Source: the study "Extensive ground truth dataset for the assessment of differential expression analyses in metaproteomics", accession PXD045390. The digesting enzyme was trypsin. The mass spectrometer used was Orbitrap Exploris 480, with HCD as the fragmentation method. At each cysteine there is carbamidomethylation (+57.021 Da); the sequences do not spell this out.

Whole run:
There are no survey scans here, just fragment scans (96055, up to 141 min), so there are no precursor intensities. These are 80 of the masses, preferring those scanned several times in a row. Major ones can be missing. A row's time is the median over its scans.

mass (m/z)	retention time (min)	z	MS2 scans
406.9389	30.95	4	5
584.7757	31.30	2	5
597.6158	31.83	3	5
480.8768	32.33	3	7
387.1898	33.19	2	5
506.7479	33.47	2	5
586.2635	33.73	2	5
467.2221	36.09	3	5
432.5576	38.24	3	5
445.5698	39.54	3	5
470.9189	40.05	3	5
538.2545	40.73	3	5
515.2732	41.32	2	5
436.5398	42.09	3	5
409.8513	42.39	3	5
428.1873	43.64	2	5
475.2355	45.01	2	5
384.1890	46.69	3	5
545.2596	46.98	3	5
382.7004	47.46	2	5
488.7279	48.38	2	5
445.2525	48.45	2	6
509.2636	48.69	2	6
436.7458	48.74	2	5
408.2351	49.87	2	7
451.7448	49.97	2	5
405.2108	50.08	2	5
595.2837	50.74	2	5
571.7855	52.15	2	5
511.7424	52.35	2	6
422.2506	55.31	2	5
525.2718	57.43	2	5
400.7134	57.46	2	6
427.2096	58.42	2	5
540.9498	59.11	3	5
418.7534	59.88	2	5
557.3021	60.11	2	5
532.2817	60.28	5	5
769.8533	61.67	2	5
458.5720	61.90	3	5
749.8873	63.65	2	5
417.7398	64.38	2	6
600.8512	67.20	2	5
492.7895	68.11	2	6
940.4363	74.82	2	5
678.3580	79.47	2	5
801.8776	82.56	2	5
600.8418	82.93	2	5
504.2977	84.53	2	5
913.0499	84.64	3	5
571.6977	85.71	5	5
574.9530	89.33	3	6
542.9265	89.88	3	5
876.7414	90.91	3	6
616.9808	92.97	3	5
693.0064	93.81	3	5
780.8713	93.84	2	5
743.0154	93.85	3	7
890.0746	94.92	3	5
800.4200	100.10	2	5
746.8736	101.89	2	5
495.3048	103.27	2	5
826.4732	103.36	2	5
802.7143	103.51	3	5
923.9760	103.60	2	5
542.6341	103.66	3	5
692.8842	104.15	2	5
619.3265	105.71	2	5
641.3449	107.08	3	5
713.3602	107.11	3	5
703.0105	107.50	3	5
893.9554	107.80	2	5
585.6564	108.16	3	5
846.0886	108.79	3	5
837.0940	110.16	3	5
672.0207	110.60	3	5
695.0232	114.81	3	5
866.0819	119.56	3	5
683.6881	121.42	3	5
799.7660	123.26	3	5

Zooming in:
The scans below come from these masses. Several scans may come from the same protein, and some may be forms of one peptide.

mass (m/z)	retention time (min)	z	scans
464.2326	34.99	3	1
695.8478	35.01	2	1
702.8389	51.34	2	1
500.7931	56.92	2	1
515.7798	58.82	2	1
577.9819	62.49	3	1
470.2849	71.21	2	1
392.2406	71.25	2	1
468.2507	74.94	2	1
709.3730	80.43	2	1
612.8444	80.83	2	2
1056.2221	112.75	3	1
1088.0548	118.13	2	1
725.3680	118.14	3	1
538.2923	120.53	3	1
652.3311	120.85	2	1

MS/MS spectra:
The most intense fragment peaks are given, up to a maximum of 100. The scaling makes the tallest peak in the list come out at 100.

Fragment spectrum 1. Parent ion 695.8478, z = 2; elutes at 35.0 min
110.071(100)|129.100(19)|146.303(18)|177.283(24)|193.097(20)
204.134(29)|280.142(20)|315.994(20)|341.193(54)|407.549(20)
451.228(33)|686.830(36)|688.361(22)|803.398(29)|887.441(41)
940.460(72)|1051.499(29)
Candidate: EIAHHDALYHGK (confidence 0.45); ELAHHDALYHGK (confidence 0.45)
Source protein: DNA ligase (ligA, Q1ME47, Rhizobium johnstonii)
Fragments explained for the first candidate: 204.134 y2, 341.193 y3, 803.398 y7, 940.460 y8, 451.228 b4, 887.441 b8, 129.100 y1-18, 110.071 imm H

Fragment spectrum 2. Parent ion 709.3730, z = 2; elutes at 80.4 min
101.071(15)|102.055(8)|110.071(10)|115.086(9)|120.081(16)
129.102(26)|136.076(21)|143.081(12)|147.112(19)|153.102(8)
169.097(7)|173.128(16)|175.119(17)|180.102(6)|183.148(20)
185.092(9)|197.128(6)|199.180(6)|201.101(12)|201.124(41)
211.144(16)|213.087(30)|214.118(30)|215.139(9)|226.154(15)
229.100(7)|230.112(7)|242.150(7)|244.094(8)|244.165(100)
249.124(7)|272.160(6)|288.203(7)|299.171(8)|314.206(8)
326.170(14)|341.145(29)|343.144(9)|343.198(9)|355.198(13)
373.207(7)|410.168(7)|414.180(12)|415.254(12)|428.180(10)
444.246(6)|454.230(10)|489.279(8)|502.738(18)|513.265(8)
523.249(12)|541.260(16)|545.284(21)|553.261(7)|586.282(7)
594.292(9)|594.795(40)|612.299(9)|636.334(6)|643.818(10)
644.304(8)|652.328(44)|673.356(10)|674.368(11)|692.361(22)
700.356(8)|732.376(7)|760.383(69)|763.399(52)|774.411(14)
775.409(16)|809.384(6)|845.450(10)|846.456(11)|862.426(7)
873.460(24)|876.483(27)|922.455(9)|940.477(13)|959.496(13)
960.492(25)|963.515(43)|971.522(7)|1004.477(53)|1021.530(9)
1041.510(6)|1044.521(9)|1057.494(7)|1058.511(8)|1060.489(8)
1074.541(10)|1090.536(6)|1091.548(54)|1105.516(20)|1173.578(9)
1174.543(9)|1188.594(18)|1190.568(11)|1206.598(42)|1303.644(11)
Candidate: LPDQSIAFTAEPK as its M+1 isotope (confidence 0.99)
Source protein: DNA ligase (ligA, Q1ME47, Rhizobium johnstonii)
Peaks accounted for: 147.112 y1, 244.165 y2, 373.207 y3, 444.246 y4, 545.284 y5, 692.361 y6, 763.399 y7, 876.483 y8, 963.515 y9, 1206.598 y11, 1303.644 y12, 652.328 y12^2+, 211.144 b2, 326.170 b3, 454.230 b4, 541.260 b5, 1044.521 b10, 1173.578 b11, 129.102 y1-18, 226.154 y2-18, 355.198 y3-18, 1074.541 y10-17, 1188.594 y11-18, 594.795 y11-18^2+, 643.818 y12-17^2+, 523.249 b5-18, 636.334 b6-18, 183.148 a2, 513.265 a5, 700.356 prec-17^2+, 272.160 int. SIA, 341.145 int. PDQ, 428.180 int. PDQS, 612.299 int. PDQSIA, 101.071 imm Q, 102.055 imm E, 120.081 imm F

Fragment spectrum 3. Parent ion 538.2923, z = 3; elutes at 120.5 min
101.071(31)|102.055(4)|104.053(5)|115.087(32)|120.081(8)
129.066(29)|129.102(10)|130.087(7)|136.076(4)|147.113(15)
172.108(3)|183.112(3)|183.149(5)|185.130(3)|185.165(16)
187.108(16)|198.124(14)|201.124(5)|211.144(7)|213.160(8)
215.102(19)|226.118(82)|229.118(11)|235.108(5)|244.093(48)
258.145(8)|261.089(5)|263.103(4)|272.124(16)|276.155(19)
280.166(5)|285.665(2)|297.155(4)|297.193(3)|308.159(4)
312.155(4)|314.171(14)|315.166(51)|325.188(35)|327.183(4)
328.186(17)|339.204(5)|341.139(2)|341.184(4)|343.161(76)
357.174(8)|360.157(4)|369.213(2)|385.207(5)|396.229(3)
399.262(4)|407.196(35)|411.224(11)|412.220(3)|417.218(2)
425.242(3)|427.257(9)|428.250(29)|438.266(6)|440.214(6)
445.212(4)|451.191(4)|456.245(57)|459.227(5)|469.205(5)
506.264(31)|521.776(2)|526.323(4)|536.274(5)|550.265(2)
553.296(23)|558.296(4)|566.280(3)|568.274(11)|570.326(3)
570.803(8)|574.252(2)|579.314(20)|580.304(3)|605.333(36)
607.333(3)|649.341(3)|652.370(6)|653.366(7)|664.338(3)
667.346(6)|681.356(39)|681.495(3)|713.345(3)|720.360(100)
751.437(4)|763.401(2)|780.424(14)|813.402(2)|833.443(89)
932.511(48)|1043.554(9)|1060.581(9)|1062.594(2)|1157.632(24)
Candidate: AGDVIPQVLDVVMEK (confidence 0.99)
Source protein: DNA ligase (ligA, Q1ME47, Rhizobium johnstonii)
Peaks accounted for: 147.113 y1, 276.155 y2, 407.196 y3, 506.264 y4, 605.333 y5, 720.360 y6, 833.443 y7, 932.511 y8, 1157.632 y10, 579.314 y10^2+, 129.066 b2, 244.093 b3, 343.161 b4, 456.245 b5, 553.296 b6, 681.356 b7, 780.424 b8, 129.102 y1-18, 130.087 y1-17, 258.145 y2-18, 570.803 y10-17^2+, 763.401 b8-17, 101.071 a2, 315.166 a4, 428.250 a5, 653.366 a7, 183.149 int. IP-28, 185.165 int. VI-28, 187.108 int. DV-28, 198.124 int. PQ-28, 201.124 int. LD-28, 211.144 int. IP, 213.160 int. VI, 215.102 int. DV, 226.118 int. PQ, 229.118 int. LD, 261.089 int. ME, 272.124 int. GDV, 314.171 int. DVV, 325.188 int. PQV, 328.186 int. DVI, 339.204 int. IPQ, 360.157 int. VME, 385.207 int. GDVI, 425.242 int. DVIP, 427.257 int. VLDV, 445.212 int. DVVM, 459.227 int. VVME, 652.370 int. PQVLDV, 102.055 imm E, 104.053 imm M

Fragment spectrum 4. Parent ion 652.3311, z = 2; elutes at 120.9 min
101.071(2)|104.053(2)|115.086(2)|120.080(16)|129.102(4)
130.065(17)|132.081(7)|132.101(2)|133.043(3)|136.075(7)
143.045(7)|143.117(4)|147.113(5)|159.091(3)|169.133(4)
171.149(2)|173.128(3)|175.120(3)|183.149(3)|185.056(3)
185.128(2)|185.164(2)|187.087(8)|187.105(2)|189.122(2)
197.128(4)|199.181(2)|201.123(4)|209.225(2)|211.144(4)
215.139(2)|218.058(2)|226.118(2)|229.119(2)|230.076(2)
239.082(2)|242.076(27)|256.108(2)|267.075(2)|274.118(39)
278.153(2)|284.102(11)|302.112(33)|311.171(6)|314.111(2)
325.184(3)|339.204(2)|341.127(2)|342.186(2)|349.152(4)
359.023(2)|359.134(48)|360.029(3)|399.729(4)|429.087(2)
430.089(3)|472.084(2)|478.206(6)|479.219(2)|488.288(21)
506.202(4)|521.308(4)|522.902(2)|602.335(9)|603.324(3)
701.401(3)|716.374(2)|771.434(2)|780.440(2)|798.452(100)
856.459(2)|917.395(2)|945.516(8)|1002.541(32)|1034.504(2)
Candidate: DWGFPVNPLMK (confidence 0.99)
Source protein: DNA ligase (ligA, Q1ME47, Rhizobium johnstonii)
Peaks accounted for: 147.113 y1, 278.153 y2, 488.288 y4, 602.335 y5, 701.401 y6, 798.452 y7, 399.729 y7^2+, 945.516 y8, 1002.541 y9, 302.112 b2, 359.134 b3, 506.202 b4, 129.102 y1-18, 284.102 b2-18, 341.127 b3-18, 274.118 a2, 478.206 a4, 169.133 int. PV-28, 183.149 int. PL-28, 197.128 int. PV, 211.144 int. PL, 311.171 int. PVN, 325.184 int. NPL, 342.186 int. PLM, 521.308 int. PVNPL, 104.053 imm M, 120.080 imm F, 159.091 imm W

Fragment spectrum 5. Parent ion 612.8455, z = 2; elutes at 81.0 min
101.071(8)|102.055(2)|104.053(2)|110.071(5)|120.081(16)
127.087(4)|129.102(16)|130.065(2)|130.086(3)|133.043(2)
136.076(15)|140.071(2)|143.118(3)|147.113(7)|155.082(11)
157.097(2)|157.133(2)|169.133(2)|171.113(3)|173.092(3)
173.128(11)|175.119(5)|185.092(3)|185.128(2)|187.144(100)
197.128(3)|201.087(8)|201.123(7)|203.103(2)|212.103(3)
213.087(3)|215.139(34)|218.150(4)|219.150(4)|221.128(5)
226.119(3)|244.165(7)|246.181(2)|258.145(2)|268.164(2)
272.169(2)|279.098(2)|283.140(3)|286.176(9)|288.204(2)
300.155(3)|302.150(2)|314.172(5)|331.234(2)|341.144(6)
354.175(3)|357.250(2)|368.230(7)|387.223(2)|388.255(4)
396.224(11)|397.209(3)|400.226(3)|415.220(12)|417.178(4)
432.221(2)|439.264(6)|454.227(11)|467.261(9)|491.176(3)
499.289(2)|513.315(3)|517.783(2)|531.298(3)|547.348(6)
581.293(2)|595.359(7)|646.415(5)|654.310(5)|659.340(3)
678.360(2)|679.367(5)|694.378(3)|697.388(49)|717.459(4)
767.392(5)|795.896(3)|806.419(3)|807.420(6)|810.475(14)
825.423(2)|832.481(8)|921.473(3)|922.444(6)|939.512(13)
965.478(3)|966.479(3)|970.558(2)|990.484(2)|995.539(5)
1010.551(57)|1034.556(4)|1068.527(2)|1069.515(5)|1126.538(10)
Candidate: TIAEIPNELPK (confidence 0.99)
Source protein: DNA ligase (ligA, Q1ME47, Rhizobium johnstonii)
Peaks accounted for: 147.113 y1, 244.165 y2, 357.250 y3, 697.388 y6, 810.475 y7, 939.512 y8, 1010.551 y9, 215.139 b2, 286.176 b3, 415.220 b4, 129.102 y1-18, 130.086 y1-17, 197.128 b2-18, 268.164 b3-18, 397.209 b4-18, 187.144 a2, 387.223 a4, 157.133 int. IA-28, 173.092 int. AE-28, 185.128 int. IA, 201.087 int. AE, 212.103 int. PN, 314.172 int. IAE, 341.144 int. PNE, 454.227 int. EIPN, 102.055 imm E

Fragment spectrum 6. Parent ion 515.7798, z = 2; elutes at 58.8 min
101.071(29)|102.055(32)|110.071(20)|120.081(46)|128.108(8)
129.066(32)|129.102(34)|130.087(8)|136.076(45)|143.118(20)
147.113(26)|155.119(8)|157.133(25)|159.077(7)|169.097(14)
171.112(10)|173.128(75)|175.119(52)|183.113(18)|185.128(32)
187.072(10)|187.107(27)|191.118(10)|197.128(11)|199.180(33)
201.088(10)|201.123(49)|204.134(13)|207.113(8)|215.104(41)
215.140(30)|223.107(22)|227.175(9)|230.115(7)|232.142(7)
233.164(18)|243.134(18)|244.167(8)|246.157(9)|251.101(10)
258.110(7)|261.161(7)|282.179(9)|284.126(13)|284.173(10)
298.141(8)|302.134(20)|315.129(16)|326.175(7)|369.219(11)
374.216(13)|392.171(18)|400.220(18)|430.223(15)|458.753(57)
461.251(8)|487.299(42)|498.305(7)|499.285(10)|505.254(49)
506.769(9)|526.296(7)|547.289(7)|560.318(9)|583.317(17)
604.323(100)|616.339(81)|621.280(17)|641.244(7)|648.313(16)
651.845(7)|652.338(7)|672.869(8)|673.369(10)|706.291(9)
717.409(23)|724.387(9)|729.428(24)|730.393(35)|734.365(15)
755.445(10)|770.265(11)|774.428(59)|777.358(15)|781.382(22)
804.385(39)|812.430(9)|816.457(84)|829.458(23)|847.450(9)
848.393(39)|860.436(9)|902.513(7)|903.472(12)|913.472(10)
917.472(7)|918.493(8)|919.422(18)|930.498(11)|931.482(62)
Candidate: VDSLELQAR (confidence 0.99)
Source protein: DNA ligase (ligA, Q1ME47, Rhizobium johnstonii)
Peaks accounted for: 175.119 y1, 246.157 y2, 374.216 y3, 487.299 y4, 616.339 y5, 729.428 y6, 816.457 y7, 931.482 y8, 215.104 b2, 302.134 b3, 400.220 y7-17^2+, 913.472 y8-18, 284.126 b3-18, 187.107 a2, 506.769 prec-18^2+, 101.071 imm Q, 102.055 imm E
Probably mixed in: GAEGIVICGR, 2+, precursor 516.27. Ions: 129.066 b2, 232.142 y2, 258.110 b3, 315.129 b4, 392.171 y3, 505.254 y4, 604.323 y5, 717.409 y6, 774.428 y7, 903.472 y8

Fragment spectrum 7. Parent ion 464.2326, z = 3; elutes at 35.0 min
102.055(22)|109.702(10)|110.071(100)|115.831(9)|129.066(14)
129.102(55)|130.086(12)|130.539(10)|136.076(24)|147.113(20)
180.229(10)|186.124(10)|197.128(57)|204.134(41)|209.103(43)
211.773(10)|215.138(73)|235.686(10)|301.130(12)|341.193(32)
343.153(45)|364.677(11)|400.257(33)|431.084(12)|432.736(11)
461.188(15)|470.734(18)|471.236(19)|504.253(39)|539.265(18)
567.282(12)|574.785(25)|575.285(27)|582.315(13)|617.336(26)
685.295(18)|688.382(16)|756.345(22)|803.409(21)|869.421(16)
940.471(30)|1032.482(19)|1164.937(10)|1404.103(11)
Candidate: EIAHHDALYHGK (confidence 0.50); ELAHHDALYHGK (confidence 0.50)
Source protein: DNA ligase (ligA, Q1ME47, Rhizobium johnstonii)
Fragments explained for the first candidate: 147.113 y1, 204.134 y2, 341.193 y3, 504.253 y4, 617.336 y5, 688.382 y6, 803.409 y7, 940.471 y8, 470.734 y8^2+, 539.265 y9^2+, 574.785 y10^2+, 129.102 y1-18, 130.086 y1-17, 186.124 y2-18, 685.295 b6-18, 343.153 b6-18^2+, 756.345 b7-18, 869.421 b8-18, 1032.482 b9-18, 102.055 a1, 215.138 a2, 209.103 int. AH, 301.130 int. YH, 461.188 int. AHHD, 471.236 int. LYHG, 110.071 imm H, 136.076 imm Y, 575.285 y10^2+ 13C

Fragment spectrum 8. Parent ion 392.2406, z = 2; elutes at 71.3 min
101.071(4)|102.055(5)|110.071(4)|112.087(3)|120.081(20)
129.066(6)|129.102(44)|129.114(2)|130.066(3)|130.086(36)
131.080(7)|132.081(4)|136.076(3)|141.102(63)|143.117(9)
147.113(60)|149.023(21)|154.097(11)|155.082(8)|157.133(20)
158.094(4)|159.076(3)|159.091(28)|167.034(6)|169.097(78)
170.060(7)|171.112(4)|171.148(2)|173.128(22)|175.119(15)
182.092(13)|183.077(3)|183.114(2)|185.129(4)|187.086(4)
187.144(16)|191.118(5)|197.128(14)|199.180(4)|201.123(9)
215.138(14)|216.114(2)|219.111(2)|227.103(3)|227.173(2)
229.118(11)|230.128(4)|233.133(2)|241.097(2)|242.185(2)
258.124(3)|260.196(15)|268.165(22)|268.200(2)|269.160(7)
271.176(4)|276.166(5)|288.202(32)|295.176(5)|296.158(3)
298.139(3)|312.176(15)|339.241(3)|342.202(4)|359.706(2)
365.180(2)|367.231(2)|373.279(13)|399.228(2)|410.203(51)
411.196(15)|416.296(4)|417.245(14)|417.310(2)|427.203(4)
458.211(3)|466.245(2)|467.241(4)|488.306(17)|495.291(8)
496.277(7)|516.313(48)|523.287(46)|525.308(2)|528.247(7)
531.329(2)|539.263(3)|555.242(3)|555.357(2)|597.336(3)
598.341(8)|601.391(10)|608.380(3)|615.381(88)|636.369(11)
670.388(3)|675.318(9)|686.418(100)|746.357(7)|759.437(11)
Candidate: PAVVEIR (confidence 0.99)
Source protein: DNA ligase (ligA, Q1ME47, Rhizobium johnstonii)
Peaks accounted for: 175.119 y1, 288.202 y2, 417.245 y3, 516.313 y4, 615.381 y5, 686.418 y6, 169.097 b2, 268.165 b3, 367.231 b4, 496.277 b5, 158.094 y1-17, 271.176 y2-17, 141.102 a2, 339.241 a4, 342.202 int. VEI, 102.055 imm E, 112.087 imm R-17, 129.114 imm R

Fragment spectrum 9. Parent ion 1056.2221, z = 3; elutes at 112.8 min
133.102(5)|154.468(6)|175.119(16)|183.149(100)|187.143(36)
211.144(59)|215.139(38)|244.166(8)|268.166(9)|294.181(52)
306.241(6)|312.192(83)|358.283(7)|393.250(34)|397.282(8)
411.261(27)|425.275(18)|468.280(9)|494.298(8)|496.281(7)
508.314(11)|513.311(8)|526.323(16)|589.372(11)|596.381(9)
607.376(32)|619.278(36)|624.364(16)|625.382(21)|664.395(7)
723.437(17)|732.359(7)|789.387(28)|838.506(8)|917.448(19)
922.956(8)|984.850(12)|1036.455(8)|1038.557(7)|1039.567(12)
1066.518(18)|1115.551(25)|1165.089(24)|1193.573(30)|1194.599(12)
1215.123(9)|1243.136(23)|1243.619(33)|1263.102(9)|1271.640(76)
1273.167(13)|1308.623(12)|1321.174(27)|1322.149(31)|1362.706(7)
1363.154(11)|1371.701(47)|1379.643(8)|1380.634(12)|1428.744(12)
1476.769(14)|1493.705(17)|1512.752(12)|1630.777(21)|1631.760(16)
Candidate: LTPITVGGVVVTNATLHNADYIQGIGNSGER (confidence 0.99)
Source protein: DNA ligase (ligA, Q1ME47, Rhizobium johnstonii)
Peaks accounted for: 175.119 y1, 619.278 y6, 732.359 y7, 789.387 y8, 917.448 y9, 1193.573 y11, 1308.623 y12, 1379.643 y13, 1493.705 y14, 1630.777 y15, 922.956 y17^2+, 1115.551 y21^2+, 1165.089 y22^2+, 1243.136 y24^2+, 1271.640 y25^2+, 1321.174 y26^2+, 1371.701 y27^2+, 1476.769 y29^2+, 984.850 y29^3+, 215.139 b2, 312.192 b3, 425.275 b4, 526.323 b5, 625.382 b6, 838.506 b9, 1263.102 y25-17^2+, 1362.706 y27-18^2+, 1363.154 y27-17^2+, 294.181 b3-18, 508.314 b5-18, 607.376 b6-18, 664.395 b7-18, 187.143 a2, 397.282 a4, 183.149 int. PI-28, 211.144 int. PI, 411.261 int. PITV, 468.280 int. PITVG

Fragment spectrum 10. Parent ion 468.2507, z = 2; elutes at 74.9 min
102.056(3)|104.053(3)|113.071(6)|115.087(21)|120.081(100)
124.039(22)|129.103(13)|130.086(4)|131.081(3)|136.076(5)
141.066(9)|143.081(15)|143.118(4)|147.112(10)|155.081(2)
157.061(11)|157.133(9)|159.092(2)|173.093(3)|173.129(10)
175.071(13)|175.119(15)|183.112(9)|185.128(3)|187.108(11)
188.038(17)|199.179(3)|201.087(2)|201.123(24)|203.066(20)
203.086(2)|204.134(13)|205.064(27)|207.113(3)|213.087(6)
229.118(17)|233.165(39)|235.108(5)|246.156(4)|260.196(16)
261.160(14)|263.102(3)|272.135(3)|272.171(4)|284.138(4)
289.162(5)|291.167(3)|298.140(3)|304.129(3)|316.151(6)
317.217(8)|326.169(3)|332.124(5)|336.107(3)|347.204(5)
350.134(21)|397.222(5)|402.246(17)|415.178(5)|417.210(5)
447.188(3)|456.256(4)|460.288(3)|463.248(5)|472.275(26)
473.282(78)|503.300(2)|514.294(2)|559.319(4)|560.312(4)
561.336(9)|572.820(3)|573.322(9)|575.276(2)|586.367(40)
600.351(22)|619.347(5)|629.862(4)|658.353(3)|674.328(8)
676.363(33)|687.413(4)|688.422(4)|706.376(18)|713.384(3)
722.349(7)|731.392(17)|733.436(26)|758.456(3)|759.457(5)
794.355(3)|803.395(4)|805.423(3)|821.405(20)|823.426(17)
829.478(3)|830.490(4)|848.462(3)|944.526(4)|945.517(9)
Candidate: SDFLALNR (confidence 0.99)
Source protein: DNA ligase (ligA, Q1ME47, Rhizobium johnstonii)
Peaks accounted for: 175.119 y1, 289.162 y2, 402.246 y3, 473.282 y4, 586.367 y5, 733.436 y6, 848.462 y7, 203.066 b2, 350.134 b3, 272.135 y2-17, 456.256 y4-17, 332.124 b3-18, 175.071 a2, 120.081 imm F
Probably mixed in: LDSFPDIK, 2+, precursor 467.75. Ions: 147.112 y1, 229.118 b2, 260.196 y2, 316.151 b3, 472.275 y4, 619.347 y5, 706.376 y6, 821.405 y7

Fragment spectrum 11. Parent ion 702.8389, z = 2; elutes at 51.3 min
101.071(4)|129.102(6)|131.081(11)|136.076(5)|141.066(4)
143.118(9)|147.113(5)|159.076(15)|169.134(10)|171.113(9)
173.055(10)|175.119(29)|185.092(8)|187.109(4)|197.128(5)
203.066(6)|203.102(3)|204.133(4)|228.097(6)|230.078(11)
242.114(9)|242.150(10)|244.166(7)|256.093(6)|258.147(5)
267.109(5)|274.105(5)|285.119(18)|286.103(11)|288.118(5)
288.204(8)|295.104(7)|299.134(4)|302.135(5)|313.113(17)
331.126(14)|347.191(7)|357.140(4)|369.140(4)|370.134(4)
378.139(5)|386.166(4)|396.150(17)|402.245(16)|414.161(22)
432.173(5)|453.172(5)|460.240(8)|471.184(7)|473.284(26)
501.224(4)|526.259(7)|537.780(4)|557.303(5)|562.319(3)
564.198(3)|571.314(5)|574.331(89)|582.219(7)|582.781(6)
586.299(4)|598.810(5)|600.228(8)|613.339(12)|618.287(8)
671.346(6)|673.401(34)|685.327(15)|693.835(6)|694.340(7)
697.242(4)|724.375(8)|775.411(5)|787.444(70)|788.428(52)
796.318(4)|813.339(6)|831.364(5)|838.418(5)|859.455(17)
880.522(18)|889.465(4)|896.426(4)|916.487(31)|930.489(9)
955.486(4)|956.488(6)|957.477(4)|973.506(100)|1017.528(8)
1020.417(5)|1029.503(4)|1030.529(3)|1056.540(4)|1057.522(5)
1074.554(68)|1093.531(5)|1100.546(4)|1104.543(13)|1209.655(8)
Candidate: GDGTTGENVTANIR (confidence 0.99)
Source protein: DNA ligase (ligA, Q1ME47, Rhizobium johnstonii)
Peaks accounted for: 175.119 y1, 288.204 y2, 402.245 y3, 473.284 y4, 574.331 y5, 673.401 y6, 787.444 y7, 916.487 y8, 973.506 y9, 1074.554 y10, 537.780 y10^2+, 173.055 b2, 230.078 b3, 331.126 b4, 432.173 b5, 557.303 y5-17, 956.488 y9-17, 1056.540 y10-18, 1057.522 y10-17, 313.113 b4-18, 414.161 b5-18, 471.184 b6-18, 600.228 b7-18, 813.339 b9-18, 693.835 prec-18^2+, 131.081 int. GT-28, 141.066 int. GT-18, 159.076 int. GT, 185.092 int. TT-18, 203.102 int. TT, 256.093 int. DGT-18, 274.105 int. DGT, 288.118 int. TGE, 694.340 prec-18^2+ 13C
Probably mixed in: SDVSSAAPESTGIGK, 2+, precursor 703.34. Ions: 147.113 y1, 203.066 b2, 204.133 y2, 302.135 b3, 562.319 y6, 859.455 y9, 930.489 y10, 1017.528 y11

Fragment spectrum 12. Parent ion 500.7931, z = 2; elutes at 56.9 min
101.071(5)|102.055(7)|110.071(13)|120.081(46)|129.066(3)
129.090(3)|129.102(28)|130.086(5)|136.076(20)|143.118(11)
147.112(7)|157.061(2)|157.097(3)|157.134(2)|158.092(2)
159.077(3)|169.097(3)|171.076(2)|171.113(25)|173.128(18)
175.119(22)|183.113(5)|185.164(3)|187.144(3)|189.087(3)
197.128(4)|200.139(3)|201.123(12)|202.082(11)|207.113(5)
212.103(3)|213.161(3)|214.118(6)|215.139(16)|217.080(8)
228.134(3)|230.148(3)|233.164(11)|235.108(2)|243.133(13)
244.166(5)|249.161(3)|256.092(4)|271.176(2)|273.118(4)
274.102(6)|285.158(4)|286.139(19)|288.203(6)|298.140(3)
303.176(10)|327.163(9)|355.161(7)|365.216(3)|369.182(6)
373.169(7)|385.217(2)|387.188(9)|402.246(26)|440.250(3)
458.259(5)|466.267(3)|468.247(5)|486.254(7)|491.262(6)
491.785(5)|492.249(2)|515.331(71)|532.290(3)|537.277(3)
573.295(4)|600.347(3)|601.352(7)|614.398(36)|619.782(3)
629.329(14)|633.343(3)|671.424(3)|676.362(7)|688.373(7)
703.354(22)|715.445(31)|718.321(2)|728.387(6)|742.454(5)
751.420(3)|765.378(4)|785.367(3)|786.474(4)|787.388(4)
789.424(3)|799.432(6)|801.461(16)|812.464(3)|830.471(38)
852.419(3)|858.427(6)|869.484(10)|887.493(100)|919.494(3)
Candidate: IGDTVIVQR (confidence 0.99)
Source protein: DNA ligase (ligA, Q1ME47, Rhizobium johnstonii)
Peaks accounted for: 175.119 y1, 303.176 y2, 402.246 y3, 515.331 y4, 614.398 y5, 715.445 y6, 830.471 y7, 887.493 y8, 171.113 b2, 286.139 b3, 387.188 b4, 486.254 b5, 158.092 y1-17, 385.217 y3-17, 812.464 y7-18, 869.484 y8-18, 468.247 b5-18, 143.118 a2, 458.259 a5, 491.785 prec-18^2+, 173.128 int. TV-28, 183.113 int. TV-18, 185.164 int. VI-28, 189.087 int. DT-28, 200.139 int. VQ-28, 201.123 int. TV, 213.161 int. VI, 217.080 int. DT, 228.134 int. VQ, 256.092 int. GDT-18, 274.102 int. GDT, 373.169 int. GDTV, 101.071 imm Q

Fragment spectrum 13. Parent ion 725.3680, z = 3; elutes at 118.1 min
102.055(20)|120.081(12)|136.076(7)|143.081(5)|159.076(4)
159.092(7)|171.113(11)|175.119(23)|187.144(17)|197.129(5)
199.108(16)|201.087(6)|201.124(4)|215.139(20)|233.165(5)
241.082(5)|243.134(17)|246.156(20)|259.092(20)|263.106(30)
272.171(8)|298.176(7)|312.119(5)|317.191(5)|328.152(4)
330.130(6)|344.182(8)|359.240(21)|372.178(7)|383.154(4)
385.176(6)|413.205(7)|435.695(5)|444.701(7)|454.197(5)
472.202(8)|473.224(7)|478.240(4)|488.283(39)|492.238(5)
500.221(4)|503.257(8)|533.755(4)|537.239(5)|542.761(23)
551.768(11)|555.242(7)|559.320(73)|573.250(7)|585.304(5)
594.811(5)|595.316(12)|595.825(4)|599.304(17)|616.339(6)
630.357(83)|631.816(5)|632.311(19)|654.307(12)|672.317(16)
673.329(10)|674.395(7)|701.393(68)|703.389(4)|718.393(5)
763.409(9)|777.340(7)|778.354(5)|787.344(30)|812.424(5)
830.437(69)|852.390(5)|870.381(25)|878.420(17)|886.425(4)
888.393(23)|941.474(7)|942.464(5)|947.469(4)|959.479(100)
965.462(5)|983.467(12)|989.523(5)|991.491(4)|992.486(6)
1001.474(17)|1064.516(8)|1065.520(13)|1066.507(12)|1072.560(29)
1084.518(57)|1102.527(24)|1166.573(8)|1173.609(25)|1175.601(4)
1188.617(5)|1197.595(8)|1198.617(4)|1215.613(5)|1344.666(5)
Candidate: PTEGSTVDTLTIEEAAAELAR (confidence 0.99)
Source protein: DNA ligase (ligA, Q1ME47, Rhizobium johnstonii)
Peaks accounted for: 175.119 y1, 246.156 y2, 359.240 y3, 488.283 y4, 559.320 y5, 630.357 y6, 701.393 y7, 830.437 y8, 959.479 y9, 1072.560 y10, 1173.609 y11, 199.108 b2, 328.152 b3, 472.202 b5, 573.250 b6, 672.317 b7, 787.344 b8, 888.393 b9, 1001.474 b10, 1102.527 b11, 1215.613 b12, 812.424 y8-18, 941.474 y9-18, 454.197 b5-18, 555.242 b6-18, 654.307 b7-18, 870.381 b9-18, 983.467 b10-18, 1084.518 b11-18, 1197.595 b12-18, 171.113 a2, 143.081 int. AA, 187.144 int. TL-28, 197.129 int. TL-18, 201.087 int. EA, 201.124 int. TV, 215.139 int. TL, 241.082 int. EE-18, 243.134 int. IE, 259.092 int. EE, 312.119 int. EEA-18, 330.130 int. EEA, 344.182 int. TIE, 372.178 int. IEE, 473.224 int. TIEE, 102.055 imm E

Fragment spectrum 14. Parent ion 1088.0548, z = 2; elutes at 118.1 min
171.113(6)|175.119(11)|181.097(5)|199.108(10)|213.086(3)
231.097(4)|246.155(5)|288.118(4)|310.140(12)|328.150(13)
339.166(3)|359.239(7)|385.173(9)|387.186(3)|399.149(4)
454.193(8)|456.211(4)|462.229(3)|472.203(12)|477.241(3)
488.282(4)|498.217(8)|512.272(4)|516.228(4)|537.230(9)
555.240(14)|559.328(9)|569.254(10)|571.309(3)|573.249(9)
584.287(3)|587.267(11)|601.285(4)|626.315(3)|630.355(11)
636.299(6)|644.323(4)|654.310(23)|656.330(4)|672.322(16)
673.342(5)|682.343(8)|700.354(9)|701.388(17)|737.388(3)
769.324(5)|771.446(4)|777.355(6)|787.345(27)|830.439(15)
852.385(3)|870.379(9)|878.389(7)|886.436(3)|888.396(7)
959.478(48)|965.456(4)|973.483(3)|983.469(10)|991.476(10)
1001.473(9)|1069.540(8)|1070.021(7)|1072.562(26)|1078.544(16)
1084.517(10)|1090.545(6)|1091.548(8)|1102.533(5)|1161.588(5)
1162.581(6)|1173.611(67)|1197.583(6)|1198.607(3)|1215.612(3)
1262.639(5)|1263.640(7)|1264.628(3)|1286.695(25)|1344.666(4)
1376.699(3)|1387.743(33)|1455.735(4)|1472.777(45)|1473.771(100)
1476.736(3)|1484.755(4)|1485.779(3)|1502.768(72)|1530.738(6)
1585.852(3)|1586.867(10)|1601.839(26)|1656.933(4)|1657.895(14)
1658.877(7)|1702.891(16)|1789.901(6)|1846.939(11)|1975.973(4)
Candidate: PTEGSTVDTLTIEEAAAELAR as its M+1 isotope (confidence 0.90)
Source protein: DNA ligase (ligA, Q1ME47, Rhizobium johnstonii)
Peaks accounted for: 175.119 y1, 246.155 y2, 359.239 y3, 488.282 y4, 630.355 y6, 701.388 y7, 830.439 y8, 959.478 y9, 1072.562 y10, 1173.611 y11, 1286.695 y12, 1387.743 y13, 1502.768 y14, 1601.839 y15, 1702.891 y16, 1789.901 y17, 1846.939 y18, 1975.973 y19, 199.108 b2, 328.150 b3, 385.173 b4, 472.203 b5, 573.249 b6, 672.322 b7, 787.345 b8, 888.396 b9, 1001.473 b10, 1102.533 b11, 1215.612 b12, 1344.666 b13, 1484.755 y14-18, 181.097 b2-18, 310.140 b3-18, 454.193 b5-18, 555.240 b6-18, 654.310 b7-18, 870.379 b9-18, 983.469 b10-18, 1084.517 b11-18, 171.113 a2, 644.323 a7, 973.483 a10, 1078.544 prec-18^2+, 213.086 int. TE-18, 231.097 int. TE, 288.118 int. TEG

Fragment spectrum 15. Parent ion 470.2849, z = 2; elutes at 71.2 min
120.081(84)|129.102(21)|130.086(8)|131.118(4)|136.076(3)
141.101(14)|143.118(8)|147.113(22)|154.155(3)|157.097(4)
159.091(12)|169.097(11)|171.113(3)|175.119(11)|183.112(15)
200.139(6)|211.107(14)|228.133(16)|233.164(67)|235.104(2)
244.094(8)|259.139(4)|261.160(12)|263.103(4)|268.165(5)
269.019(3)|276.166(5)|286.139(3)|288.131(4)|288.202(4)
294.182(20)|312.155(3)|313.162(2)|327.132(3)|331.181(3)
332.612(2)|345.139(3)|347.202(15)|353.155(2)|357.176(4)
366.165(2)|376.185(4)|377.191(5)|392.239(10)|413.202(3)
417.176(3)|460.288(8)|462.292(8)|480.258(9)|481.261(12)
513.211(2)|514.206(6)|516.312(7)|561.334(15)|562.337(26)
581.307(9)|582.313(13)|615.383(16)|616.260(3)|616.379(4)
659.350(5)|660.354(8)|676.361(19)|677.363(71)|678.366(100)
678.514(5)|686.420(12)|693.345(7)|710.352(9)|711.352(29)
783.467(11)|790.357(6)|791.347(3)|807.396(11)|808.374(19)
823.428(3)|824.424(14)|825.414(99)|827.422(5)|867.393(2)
Relative to scan 8, this peptide measures about 156.09 Da heavier. Shared peaks include that scan's y1, y2, y4, y5 and y6.
Candidate: GVPAVVEIR (confidence 0.85)
Source protein: DNA ligase (ligA, Q1ME47, Rhizobium johnstonii)
Peaks accounted for: 175.119 y1, 288.202 y2, 516.312 y4, 615.383 y5, 686.420 y6, 783.467 y7, 392.239 y7^2+, 157.097 b2, 129.102 a2

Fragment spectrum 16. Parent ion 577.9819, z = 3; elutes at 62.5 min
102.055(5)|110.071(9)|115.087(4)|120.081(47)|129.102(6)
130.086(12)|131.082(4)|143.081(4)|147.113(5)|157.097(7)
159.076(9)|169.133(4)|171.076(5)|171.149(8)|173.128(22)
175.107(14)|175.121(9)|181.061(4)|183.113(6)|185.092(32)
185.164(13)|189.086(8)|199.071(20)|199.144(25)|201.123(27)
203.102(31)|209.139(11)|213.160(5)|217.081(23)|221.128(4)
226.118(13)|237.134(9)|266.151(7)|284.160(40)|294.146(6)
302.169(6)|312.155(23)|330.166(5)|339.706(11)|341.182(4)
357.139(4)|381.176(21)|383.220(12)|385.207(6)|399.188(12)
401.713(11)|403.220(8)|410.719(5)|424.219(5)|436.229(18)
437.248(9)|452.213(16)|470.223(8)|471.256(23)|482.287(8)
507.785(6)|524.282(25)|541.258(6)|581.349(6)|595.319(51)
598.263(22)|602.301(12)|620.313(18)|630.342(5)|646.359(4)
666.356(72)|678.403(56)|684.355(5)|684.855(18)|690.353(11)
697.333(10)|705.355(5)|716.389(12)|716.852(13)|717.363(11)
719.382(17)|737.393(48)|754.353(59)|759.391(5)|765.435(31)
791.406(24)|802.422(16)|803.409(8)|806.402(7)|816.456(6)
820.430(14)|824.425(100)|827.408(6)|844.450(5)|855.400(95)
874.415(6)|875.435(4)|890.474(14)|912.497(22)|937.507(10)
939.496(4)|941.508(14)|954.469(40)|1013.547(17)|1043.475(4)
Candidate: HVGAAPSVTFSPVVHAR (confidence 0.99)
Source protein: DNA ligase (ligA, Q1ME47, Rhizobium johnstonii)
Peaks accounted for: 175.121 y1, 482.287 y4, 581.349 y5, 678.403 y6, 339.706 y6^2+, 765.435 y7, 912.497 y8, 1013.547 y9, 237.134 b2, 436.229 b5, 620.313 b7, 719.382 b8, 820.430 b9, 410.719 b9^2+, 602.301 b7-18, 802.422 b9-18, 401.713 b9-18^2+, 666.356 b14-18^2+, 209.139 a2, 266.151 int. PSV-18, 284.160 int. PSV, 385.207 int. PSVT, 110.071 imm H, 120.081 imm F

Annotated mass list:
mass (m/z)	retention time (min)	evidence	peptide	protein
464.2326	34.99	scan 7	EIAHHDALYHGK (I or L uncertain)	ligA
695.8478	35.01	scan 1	EIAHHDALYHGK (I or L uncertain)	ligA
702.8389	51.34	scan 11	GDGTTGENVTANIR	ligA
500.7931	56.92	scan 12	IGDTVIVQR	ligA
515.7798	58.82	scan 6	VDSLELQAR	ligA
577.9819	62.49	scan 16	HVGAAPSVTFSPVVHAR	ligA
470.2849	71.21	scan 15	GVPAVVEIR	ligA
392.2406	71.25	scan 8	PAVVEIR	ligA
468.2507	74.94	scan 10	SDFLALNR	ligA
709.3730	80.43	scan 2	LPDQSIAFTAEPK as its M+1 isotope	ligA
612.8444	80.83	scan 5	TIAEIPNELPK	ligA
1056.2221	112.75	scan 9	LTPITVGGVVVTNATLHNADYIQGIGNSGER	ligA
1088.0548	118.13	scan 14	PTEGSTVDTLTIEEAAAELAR as its M+1 isotope	ligA
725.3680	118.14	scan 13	PTEGSTVDTLTIEEAAAELAR	ligA
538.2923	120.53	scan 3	AGDVIPQVLDVVMEK	ligA
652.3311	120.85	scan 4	DWGFPVNPLMK	ligA

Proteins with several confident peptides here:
- Scans 1, 2, 3, 4, 5, 6, 7, 8, 9, 10, 11, 12, 13, 14, 15 and 16: 14 peptides of DNA ligase (ligA, Q1ME47, Rhizobium johnstonii). These scans cover residues 2-22, 26-37, 73-89, 117-129, 151-184, 192-199, 260-270, 303-311, 355-385 and 395-418 of its 718 residues.